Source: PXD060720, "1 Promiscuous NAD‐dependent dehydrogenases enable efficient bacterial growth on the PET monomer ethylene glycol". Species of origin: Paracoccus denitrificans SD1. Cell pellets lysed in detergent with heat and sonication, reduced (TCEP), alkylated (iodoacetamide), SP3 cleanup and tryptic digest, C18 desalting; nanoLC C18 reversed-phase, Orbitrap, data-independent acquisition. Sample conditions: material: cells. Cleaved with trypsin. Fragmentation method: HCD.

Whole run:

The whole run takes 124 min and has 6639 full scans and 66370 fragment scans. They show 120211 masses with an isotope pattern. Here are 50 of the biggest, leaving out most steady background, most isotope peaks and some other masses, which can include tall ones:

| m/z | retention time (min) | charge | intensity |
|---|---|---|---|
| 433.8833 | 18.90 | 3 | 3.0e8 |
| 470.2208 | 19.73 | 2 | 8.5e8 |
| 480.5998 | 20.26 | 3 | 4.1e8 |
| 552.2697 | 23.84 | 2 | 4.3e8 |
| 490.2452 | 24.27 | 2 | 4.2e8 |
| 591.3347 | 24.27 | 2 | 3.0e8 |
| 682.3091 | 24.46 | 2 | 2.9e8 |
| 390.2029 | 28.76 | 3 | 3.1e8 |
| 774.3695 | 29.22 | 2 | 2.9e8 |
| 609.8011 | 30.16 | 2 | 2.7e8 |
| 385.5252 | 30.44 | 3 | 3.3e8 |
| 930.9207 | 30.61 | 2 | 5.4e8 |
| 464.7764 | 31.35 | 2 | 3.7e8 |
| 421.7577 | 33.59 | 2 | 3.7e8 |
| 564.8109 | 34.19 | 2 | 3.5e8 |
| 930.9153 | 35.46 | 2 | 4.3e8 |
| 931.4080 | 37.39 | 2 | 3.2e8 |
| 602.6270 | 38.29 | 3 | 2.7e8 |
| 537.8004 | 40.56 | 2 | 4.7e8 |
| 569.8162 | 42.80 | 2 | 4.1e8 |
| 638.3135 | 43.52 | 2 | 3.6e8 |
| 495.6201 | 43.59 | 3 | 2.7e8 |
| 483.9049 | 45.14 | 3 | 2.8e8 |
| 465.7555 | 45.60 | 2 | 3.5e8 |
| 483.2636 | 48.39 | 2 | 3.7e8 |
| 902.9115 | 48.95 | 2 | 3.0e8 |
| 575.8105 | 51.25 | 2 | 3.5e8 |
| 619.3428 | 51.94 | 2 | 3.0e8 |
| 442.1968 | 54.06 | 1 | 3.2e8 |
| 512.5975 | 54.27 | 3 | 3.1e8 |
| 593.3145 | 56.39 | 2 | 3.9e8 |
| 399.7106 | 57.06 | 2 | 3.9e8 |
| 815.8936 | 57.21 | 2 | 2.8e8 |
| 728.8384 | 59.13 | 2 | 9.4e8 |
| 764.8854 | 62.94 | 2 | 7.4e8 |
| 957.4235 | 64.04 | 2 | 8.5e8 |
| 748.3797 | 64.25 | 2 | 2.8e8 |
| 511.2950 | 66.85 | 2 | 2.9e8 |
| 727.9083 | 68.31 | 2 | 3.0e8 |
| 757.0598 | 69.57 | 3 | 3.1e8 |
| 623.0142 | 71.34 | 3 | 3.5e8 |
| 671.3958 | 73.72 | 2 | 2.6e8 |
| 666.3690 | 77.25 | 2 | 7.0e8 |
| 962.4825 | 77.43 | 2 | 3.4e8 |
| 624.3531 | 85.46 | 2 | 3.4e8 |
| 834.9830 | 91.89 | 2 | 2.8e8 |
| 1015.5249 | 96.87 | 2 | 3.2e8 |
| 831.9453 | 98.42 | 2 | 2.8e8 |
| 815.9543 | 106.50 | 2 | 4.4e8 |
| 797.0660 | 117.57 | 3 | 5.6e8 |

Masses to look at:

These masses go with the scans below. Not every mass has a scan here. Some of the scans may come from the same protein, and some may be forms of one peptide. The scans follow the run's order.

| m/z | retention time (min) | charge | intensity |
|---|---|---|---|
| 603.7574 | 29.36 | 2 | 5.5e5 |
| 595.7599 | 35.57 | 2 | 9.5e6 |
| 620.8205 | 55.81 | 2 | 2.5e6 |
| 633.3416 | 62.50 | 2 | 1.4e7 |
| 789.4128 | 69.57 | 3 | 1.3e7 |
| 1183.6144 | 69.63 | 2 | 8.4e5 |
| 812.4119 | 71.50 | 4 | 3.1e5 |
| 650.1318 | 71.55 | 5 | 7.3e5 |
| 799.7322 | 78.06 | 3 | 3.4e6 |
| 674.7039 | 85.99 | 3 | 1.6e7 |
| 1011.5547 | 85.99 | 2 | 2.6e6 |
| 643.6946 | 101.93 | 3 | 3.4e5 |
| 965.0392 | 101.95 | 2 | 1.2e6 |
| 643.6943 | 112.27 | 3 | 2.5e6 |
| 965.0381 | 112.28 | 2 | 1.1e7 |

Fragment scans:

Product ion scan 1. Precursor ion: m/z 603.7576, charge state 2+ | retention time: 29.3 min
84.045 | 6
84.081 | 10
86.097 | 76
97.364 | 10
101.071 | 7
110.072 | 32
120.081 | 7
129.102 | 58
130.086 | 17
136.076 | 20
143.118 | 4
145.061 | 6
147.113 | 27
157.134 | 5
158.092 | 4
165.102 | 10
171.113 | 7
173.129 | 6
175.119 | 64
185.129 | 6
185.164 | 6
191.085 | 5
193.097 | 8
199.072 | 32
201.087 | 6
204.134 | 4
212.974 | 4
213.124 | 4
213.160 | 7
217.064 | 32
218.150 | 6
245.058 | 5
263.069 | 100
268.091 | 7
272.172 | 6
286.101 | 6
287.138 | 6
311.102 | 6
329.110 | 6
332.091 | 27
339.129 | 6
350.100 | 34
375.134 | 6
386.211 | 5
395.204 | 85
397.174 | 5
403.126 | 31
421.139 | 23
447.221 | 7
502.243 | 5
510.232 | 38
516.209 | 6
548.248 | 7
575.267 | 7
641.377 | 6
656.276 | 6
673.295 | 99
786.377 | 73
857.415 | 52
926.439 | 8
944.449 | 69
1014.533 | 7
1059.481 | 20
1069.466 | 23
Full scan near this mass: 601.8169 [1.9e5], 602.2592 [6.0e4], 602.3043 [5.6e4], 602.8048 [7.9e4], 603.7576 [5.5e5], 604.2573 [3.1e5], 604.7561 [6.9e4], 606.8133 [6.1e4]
Best hit: M(+15.99)DSAIYDGYR 99%
From: Biotin carboxylase (Pden_1271, A1B1I2)
Fragment matches:
y1 175.119
y3 395.204
y4 510.232
y5 673.295
y6 786.377
y7 857.415
y8 944.449
y9 1059.481
b2 263.069
b3 350.100
b4 421.139
y1-NH3 158.092
y8-H2O 926.439
b2-CH4SO 199.072
b2-H2O 245.058
b3-CH4SO 286.101
b3-H2O 332.091
b4-H2O 403.126
b5-H2O 516.209
AI-CO internal 157.134
AI internal 185.129
immonium L/I 86.097
immonium Y 136.076

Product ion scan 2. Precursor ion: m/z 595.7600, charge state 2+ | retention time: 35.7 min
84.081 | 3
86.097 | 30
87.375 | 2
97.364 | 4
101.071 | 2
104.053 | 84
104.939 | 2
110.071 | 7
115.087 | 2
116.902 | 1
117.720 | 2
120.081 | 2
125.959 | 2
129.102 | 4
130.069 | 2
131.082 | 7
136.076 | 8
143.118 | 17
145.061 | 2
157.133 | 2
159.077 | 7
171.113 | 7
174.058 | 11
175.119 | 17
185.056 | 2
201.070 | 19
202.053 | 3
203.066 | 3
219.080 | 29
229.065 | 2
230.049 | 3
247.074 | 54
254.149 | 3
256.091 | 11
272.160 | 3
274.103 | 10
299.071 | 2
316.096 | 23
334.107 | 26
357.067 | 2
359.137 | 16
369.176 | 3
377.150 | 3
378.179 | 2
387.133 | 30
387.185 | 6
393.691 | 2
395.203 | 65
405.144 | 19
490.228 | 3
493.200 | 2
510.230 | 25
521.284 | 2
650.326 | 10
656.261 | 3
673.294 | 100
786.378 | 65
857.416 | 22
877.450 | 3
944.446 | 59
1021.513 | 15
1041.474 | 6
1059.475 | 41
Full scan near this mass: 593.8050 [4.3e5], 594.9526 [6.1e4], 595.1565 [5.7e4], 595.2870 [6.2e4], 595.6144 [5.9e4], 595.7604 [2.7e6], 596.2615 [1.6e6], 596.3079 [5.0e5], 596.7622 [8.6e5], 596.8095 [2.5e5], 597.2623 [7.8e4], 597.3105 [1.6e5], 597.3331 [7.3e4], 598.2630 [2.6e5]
Compared with scan 1, the neutral mass is about 16.00 Da lighter. The peaks in common include that scan's y1, y3, y4, y5, y6, y7, y8 and y9. Moved by the same mass: that scan's b2 to 247.074, b3 to 334.107, b4 to 405.144.
Best hit: MDSAIYDGYR 99%
From: Biotin carboxylase (Pden_1271, A1B1I2)
Fragment matches:
y1 175.119
y3 395.203
y4 510.230
y5 673.294
y6 786.378
y6(2+) 393.691
y7 857.416
y8 944.446
y9 1059.475
b2 247.074
b3 334.107
b4 405.144
y3-NH3 378.179
y4-NH3 493.200
y5-NH3 656.261
b2-H2O 229.065
b3-H2O 316.096
b4-H2O 387.133
a2 219.080
a4 377.150
SA-CO internal 131.082
SA internal 159.077
DS-H2O internal 185.056
DS internal 203.066
SAI-H2O internal 254.149
DSA-H2O internal 256.091
SAI internal 272.160
DSA internal 274.103
DSAI internal 387.185
immonium L/I 86.097
immonium M 104.053
immonium Y 136.076
Probable second peptide in the scan: AVGSGGIEFAQR/2 at m/z 596.31, with b2 171.113, y4 521.284, y5 650.326, y8 877.450, y10 1021.513

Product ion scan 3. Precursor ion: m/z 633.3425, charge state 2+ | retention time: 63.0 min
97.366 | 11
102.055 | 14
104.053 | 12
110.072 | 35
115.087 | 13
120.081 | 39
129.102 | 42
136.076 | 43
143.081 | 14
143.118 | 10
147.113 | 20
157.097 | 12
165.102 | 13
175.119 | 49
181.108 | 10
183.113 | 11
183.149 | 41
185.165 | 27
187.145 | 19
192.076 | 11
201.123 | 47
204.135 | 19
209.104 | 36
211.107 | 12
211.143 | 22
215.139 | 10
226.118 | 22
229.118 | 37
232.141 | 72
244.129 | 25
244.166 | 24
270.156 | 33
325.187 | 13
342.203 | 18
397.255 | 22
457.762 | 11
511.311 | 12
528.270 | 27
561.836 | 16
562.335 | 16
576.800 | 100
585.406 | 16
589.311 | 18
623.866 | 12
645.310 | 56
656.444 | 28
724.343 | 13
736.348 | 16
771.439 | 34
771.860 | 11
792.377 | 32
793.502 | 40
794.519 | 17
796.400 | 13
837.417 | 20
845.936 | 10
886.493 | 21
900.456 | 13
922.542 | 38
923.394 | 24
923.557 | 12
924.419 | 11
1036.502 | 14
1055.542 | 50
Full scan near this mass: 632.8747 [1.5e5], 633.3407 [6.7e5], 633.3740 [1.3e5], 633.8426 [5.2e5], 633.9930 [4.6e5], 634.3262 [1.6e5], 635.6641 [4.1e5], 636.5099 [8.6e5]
Best hit: IPPYYDSLIGK 90%
From: Biotin carboxylase (Pden_1271, A1B1I2)
Fragment matches:
y1 147.113
y2 204.135
y9 1055.542
y9(2+) 528.270
y10(2+) 576.800
b2 211.143
y1-H2O 129.102
a2 183.149
immonium Y 136.076
Probable second peptide in the scan: EVIMFPMNQR/2 at m/z 632.81, with y1 175.119, b2 229.118, b3 342.203, y5 645.310, y6 792.377, y8 1036.502

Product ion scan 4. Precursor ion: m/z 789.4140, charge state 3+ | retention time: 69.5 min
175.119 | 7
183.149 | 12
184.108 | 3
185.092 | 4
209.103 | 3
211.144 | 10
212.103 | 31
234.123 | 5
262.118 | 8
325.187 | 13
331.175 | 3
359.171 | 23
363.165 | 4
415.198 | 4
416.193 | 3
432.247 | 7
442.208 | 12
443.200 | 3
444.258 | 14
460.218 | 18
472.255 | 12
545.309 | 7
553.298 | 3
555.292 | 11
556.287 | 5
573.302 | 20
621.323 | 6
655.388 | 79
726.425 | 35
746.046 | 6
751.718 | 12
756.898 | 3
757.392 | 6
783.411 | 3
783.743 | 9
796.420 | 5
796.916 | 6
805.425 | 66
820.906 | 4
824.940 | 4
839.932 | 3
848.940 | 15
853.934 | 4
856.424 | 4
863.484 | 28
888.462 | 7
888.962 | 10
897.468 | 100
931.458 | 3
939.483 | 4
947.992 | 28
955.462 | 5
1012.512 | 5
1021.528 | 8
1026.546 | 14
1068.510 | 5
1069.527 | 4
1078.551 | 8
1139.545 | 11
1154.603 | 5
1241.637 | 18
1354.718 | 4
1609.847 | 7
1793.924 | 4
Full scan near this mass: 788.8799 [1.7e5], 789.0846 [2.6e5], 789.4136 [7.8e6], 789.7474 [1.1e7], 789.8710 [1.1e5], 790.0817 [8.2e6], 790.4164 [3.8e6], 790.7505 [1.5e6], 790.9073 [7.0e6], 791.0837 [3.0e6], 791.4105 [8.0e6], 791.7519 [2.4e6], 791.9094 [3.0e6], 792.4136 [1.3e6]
Best hit: LPNFTPSPGTISQYHAPGGLGVR 99%
From: Biotin carboxylase (Pden_1271, A1B1I2)
Fragment matches:
y1 175.119
y7 655.388
y8 726.425
y9 863.484
y9(2+) 432.247
y10 1026.546
y11 1154.603
y12 1241.637
y12(2+) 621.323
y13 1354.718
y15(2+) 756.898
y16 1609.847
y16(2+) 805.425
y17(2+) 848.940
y18 1793.924
y18(2+) 897.468
y19(2+) 947.992
y20(2+) 1021.528
y21(2+) 1078.551
y22(3+) 751.718
b2 211.144
b3 325.187
b4 472.255
b5 573.302
b7 757.392
b10 1012.512
b15(2+) 820.906
b16(2+) 856.424
y16-H2O(2+) 796.420
y16-NH3(2+) 796.916
y17-H2O(2+) 839.932
y18-H2O(2+) 888.462
y18-NH3(2+) 888.962
y19-NH3(2+) 939.483
b5-H2O 555.292
a2 183.149
a4 444.258
a5 545.309
precursor-H2O(3+) 783.411
precursor-NH3(3+) 783.743
PN-CO internal 184.108
PS internal 185.092
HA internal 209.103
PN internal 212.103
NF-CO internal 234.123
NF internal 262.118
PNF internal 359.171
NFT internal 363.165
PNFT internal 460.218
PSPGTI internal 553.298

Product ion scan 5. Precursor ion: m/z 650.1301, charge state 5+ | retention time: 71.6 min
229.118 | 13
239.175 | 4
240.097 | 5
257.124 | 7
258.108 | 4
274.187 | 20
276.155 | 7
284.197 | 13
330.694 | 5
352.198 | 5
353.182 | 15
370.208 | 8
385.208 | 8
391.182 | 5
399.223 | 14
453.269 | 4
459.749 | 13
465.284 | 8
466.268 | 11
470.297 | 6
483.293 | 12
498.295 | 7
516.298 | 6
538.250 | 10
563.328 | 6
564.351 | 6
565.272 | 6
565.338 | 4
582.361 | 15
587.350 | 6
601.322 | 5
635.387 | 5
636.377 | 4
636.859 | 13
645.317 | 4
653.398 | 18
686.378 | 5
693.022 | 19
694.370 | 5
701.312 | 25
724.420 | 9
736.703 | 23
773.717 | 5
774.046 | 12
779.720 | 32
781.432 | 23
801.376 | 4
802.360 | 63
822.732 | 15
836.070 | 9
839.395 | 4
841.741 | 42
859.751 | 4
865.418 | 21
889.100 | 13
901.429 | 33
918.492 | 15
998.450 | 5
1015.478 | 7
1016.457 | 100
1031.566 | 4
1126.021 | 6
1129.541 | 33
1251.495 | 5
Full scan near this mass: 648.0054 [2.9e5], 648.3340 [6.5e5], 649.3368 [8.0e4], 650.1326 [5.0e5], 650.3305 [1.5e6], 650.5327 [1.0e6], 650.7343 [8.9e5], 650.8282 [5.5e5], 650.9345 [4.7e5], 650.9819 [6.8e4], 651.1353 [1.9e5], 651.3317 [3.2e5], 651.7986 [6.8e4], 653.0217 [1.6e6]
Best hit: QQILVAAGEEMEFRQEDLQIHGHAIEVR 99%
From: Biotin carboxylase (Pden_1271, A1B1I2)
Fragment matches:
y2 274.187
y5 587.350
y7 781.432
y8 918.492
y8(2+) 459.749
y9 1031.566
y11(2+) 636.859
y12(2+) 694.370
y17(3+) 693.022
y18(3+) 736.703
y19(3+) 779.720
y22(3+) 865.418
y23(3+) 889.100
b2 257.124
b3 370.208
b4 483.293
b5 582.361
b6 653.398
b21(3+) 822.732
b22(3+) 841.741
b2-NH3 240.097
b3-H2O 352.198
b3-NH3 353.182
b4-H2O 465.284
b4-NH3 466.268
b5-H2O 564.351
b5-NH3 565.338
b6-H2O 635.387
b6-NH3 636.377
DL internal 229.118
QE internal 258.108
LVA internal 284.197

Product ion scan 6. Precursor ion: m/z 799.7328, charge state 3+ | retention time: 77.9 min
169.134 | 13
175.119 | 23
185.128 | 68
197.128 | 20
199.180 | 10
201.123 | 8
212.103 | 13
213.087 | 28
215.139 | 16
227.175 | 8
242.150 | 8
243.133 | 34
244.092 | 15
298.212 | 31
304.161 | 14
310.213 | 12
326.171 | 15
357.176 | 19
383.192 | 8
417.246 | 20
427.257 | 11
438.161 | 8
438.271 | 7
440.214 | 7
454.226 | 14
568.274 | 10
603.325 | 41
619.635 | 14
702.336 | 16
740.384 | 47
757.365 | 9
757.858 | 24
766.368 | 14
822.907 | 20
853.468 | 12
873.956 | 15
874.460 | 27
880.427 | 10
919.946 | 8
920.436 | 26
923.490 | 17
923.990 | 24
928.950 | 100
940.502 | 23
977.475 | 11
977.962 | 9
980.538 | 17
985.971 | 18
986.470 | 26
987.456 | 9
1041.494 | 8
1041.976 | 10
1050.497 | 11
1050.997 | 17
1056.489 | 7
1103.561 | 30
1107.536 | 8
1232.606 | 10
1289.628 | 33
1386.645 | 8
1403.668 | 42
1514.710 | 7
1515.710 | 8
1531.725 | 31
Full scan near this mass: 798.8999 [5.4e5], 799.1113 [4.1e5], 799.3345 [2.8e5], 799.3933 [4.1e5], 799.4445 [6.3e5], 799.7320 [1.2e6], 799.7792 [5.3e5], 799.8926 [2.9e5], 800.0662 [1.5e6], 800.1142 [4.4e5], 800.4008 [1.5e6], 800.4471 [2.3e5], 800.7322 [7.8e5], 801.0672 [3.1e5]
Best hit: ALIENPDIQNGEYSIHWLER 99%
From: Biotin carboxylase (Pden_1271, A1B1I2)
Fragment matches:
y1 175.119
y2 304.161
y3 417.246
y4 603.325
y5 740.384
y6 853.468
y7 940.502
y8 1103.561
y9 1232.606
y10 1289.628
y11 1403.668
y11(2+) 702.336
y12 1531.725
y12(2+) 766.368
y13(2+) 822.907
y14(2+) 880.427
y15(2+) 928.950
y16(2+) 985.971
y17(2+) 1050.497
b2 185.128
b3 298.212
b4 427.257
y11-NH3 1386.645
y12-NH3 1514.710
y12-H2O(2+) 757.365
y12-NH3(2+) 757.858
y15-H2O(2+) 919.946
y15-NH3(2+) 920.436
y17-H2O(2+) 1041.494
y17-NH3(2+) 1041.976
LI-CO internal 199.180
SI internal 201.123
NP internal 212.103
PD internal 213.087
IE-CO internal 215.139
LI internal 227.175
IQ internal 242.150
IE internal 243.133
EN internal 244.092
PDI internal 326.171
IEN internal 357.176
NPDI internal 440.214
IENP internal 454.226
PDIQN internal 568.274
y16(2+) M+1 986.470
y17(2+) M+1 1050.997
y12-NH3 M+1 1515.710

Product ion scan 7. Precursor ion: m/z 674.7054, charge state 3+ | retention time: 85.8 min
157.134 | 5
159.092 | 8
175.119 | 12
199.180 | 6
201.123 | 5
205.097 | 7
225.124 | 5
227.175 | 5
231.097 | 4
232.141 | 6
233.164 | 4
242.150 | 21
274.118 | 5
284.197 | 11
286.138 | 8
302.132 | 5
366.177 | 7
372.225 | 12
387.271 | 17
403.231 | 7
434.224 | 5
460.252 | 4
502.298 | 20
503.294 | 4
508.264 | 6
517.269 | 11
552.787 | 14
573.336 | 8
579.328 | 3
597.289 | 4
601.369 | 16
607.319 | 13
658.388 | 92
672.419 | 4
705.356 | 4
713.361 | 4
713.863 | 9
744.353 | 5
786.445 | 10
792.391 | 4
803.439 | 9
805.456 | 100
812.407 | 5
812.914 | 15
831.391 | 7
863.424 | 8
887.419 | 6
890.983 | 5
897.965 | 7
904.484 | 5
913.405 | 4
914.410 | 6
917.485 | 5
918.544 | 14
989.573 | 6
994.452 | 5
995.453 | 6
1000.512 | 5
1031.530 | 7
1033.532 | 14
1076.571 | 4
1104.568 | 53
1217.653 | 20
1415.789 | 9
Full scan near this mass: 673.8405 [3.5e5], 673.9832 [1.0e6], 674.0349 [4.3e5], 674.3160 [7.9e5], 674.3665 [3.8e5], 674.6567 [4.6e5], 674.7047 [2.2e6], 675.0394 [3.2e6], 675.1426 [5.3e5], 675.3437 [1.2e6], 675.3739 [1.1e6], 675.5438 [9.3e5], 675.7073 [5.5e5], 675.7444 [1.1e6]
Best hit: LQVEHPVTEAIFGVDLVR 99%
From: Biotin carboxylase (Pden_1271, A1B1I2)
Fragment matches:
y1 175.119
y3 387.271
y4 502.298
y5 601.369
y6 658.388
y7 805.456
y7(2+) 403.231
y8 918.544
y9 989.573
y13 1415.789
y16(2+) 890.983
b2 242.150
b5 607.319
b7 803.439
b8 904.484
b9 1033.532
b9(2+) 517.269
b10 1104.568
b10(2+) 552.787
b11 1217.653
b2-NH3 225.124
b9-H2O(2+) 508.264
a5 579.328
a10 1076.571
VT internal 201.123
FG internal 205.097
TE internal 231.097
VEH internal 366.177

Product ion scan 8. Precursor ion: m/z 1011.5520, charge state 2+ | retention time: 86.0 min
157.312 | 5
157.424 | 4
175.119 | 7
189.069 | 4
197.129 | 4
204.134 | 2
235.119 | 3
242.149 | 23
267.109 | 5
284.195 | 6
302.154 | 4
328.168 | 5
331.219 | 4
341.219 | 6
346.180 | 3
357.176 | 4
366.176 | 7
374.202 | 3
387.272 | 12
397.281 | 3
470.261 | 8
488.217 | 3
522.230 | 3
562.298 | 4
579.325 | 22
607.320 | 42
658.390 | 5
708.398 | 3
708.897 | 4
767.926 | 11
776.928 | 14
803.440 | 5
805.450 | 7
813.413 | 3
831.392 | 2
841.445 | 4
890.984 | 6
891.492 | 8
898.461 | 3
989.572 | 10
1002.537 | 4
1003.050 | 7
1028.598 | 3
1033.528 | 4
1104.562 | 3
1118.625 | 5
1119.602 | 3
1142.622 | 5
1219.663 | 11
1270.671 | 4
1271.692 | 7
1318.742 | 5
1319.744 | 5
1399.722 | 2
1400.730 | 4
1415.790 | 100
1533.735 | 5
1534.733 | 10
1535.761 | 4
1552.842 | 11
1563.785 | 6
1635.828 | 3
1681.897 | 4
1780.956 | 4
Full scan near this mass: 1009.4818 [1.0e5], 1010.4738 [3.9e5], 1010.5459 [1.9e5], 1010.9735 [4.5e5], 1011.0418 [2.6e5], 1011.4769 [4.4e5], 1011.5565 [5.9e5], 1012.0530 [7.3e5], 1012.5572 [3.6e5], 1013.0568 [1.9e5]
The same neutral mass as scan 7, at another charge and at about the same time. The peaks in common include scan 7's b10, y1, y3, y6, y7, y9, y13 and y16(2+).
Best hit: LQVEHPVTEAIFGVDLVR 99%
From: Biotin carboxylase (Pden_1271, A1B1I2)
Fragment matches:
y1 175.119
y3 387.272
y6 658.390
y7 805.450
y9 989.572
y10 1118.625
y11 1219.663
y12 1318.742
y13 1415.790
y13(2+) 708.398
y14 1552.842
y14(2+) 776.928
y15 1681.897
y15(2+) 841.445
y16 1780.956
y16(2+) 890.984
b2 242.149
b3 341.219
b4 470.261
b5 607.320
b7 803.440
b9 1033.528
b10 1104.562
b15 1635.828
y14-H2O(2+) 767.926
a5 579.325
precursor-H2O(2+) 1002.537
precursor-NH3(2+) 1003.050
PV internal 197.129
HP internal 235.119
EH internal 267.109
QVE internal 357.176
VEH internal 366.176
y13(2+) M+1 708.897
y16(2+) M+1 891.492
y12 M+1 1319.744

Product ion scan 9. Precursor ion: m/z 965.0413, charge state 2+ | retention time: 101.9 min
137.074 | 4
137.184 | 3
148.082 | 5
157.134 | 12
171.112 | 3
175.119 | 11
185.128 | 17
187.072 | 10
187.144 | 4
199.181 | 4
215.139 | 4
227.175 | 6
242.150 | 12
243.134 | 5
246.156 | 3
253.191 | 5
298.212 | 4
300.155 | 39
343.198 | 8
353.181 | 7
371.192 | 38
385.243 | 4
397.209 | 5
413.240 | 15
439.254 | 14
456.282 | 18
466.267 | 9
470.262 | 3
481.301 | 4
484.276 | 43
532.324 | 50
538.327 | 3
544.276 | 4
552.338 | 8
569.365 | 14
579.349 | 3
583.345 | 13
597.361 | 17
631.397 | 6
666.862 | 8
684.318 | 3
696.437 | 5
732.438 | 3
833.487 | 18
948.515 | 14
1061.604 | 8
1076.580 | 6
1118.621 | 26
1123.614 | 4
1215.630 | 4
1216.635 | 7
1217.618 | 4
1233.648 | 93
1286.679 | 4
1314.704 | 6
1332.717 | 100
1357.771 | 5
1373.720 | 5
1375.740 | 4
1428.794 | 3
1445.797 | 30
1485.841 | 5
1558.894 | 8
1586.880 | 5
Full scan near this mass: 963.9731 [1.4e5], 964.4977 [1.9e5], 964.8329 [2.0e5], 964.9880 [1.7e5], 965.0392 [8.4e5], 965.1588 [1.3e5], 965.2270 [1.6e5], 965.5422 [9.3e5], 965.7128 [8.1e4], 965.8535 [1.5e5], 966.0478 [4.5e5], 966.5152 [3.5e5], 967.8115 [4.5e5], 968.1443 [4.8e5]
Best hit: ALGELIVDGIDTTVPLFR 99%
From: Biotin carboxylase (Pden_1271, A1B1I2)
Fragment matches:
y1 175.119
y4 532.324
y5 631.397
y6 732.438
y7 833.487
y8 948.515
y9 1061.604
y10 1118.621
y11 1233.648
y12 1332.717
y12(2+) 666.862
y13 1445.797
y14 1558.894
b2 185.128
b3 242.150
b4 371.192
b5 484.276
b6 597.361
y11-H2O 1215.630
y12-H2O 1314.704
b4-H2O 353.181
b5-H2O 466.267
b6-H2O 579.349
a2 157.134
a4 343.198
a5 456.282
a6 569.365
LG internal 171.112
GE internal 187.072
LI-CO internal 199.181
EL-CO internal 215.139
LI internal 227.175
EL internal 243.134
LGE internal 300.155
LGEL internal 413.240

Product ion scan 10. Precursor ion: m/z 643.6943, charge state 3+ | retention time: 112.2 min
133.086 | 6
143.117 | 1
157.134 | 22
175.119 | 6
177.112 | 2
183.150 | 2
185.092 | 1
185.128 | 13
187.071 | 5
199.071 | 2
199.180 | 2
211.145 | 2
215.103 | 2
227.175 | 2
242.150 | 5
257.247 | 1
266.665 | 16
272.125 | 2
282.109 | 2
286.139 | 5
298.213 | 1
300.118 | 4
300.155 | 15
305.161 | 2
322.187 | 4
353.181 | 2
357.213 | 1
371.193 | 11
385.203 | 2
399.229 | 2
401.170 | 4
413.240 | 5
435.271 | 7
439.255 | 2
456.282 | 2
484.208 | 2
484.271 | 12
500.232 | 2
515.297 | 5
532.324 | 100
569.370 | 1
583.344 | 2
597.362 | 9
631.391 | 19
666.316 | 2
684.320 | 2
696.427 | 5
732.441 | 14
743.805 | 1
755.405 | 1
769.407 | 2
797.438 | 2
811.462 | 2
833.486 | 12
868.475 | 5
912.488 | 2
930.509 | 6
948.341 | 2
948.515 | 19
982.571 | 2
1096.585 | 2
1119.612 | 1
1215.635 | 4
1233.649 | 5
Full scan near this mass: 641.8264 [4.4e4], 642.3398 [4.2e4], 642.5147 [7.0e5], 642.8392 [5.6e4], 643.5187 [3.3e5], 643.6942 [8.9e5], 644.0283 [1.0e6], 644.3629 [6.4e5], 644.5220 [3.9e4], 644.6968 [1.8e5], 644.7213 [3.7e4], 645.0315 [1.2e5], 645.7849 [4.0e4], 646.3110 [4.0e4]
The same neutral mass as scan 9, in a different charge state, but 10 min later. The peaks in common include scan 9's b6, y1, y4, y5, y6, y7, y8 and y11.
Best hit: ALGELIVDGIDTTVPLFR 99%
From: Biotin carboxylase (Pden_1271, A1B1I2)
Fragment matches:
y1 175.119
y2 322.187
y3 435.271
y4 532.324
y4(2+) 266.665
y5 631.391
y6 732.441
y7 833.486
y8 948.515
y11 1233.649
b2 185.128
b3 242.150
b4 371.193
b5 484.271
b6 597.362
b7 696.427
b8 811.462
b9 868.475
b11 1096.585
y2-NH3 305.161
y4-NH3 515.297
y8-H2O 930.509
y11-H2O 1215.635
b4-H2O 353.181
a2 157.134
a5 456.282
PL-CO internal 183.150
GE internal 187.071
LI-CO internal 199.180
PL internal 211.145
VD internal 215.103
LI internal 227.175
VDG internal 272.125
DGI internal 286.139
LGE internal 300.155
DGID internal 401.170
LGEL internal 413.240

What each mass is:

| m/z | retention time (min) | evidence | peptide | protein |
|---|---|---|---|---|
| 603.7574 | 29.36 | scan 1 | M(+15.99)DSAIYDGYR | Biotin carboxylase (A1B1I2) |
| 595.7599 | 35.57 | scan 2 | MDSAIYDGYR | Biotin carboxylase (A1B1I2) |
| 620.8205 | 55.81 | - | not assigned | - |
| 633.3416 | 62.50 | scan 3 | IPPYYDSLIGK | Biotin carboxylase (A1B1I2) |
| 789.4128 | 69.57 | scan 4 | LPNFTPSPGTISQYHAPGGLGVR | Biotin carboxylase (A1B1I2) |
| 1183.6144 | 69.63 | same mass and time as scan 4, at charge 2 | LPNFTPSPGTISQYHAPGGLGVR | Biotin carboxylase (A1B1I2) |
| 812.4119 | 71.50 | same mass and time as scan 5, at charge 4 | QQILVAAGEEMEFRQEDLQIHGHAIEVR | Biotin carboxylase (A1B1I2) |
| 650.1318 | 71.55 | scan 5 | QQILVAAGEEMEFRQEDLQIHGHAIEVR | Biotin carboxylase (A1B1I2) |
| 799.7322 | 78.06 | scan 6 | ALIENPDIQNGEYSIHWLER | Biotin carboxylase (A1B1I2) |
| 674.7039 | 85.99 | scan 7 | LQVEHPVTEAIFGVDLVR | Biotin carboxylase (A1B1I2) |
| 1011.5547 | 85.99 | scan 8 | LQVEHPVTEAIFGVDLVR | Biotin carboxylase (A1B1I2) |
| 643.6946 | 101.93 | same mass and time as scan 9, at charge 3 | ALGELIVDGIDTTVPLFR | Biotin carboxylase (A1B1I2) |
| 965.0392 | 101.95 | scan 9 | ALGELIVDGIDTTVPLFR | Biotin carboxylase (A1B1I2) |
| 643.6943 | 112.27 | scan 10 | ALGELIVDGIDTTVPLFR | Biotin carboxylase (A1B1I2) |
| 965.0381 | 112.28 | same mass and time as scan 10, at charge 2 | ALGELIVDGIDTTVPLFR | Biotin carboxylase (A1B1I2) |

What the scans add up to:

- Scans 1, 2, 3, 4, 5, 6, 7, 8, 9 and 10: 7 peptides of Biotin carboxylase (Pden_1271, A1B1I2). These scans cover residues 292-337, 343-386 and 404-441 of its 450 residues.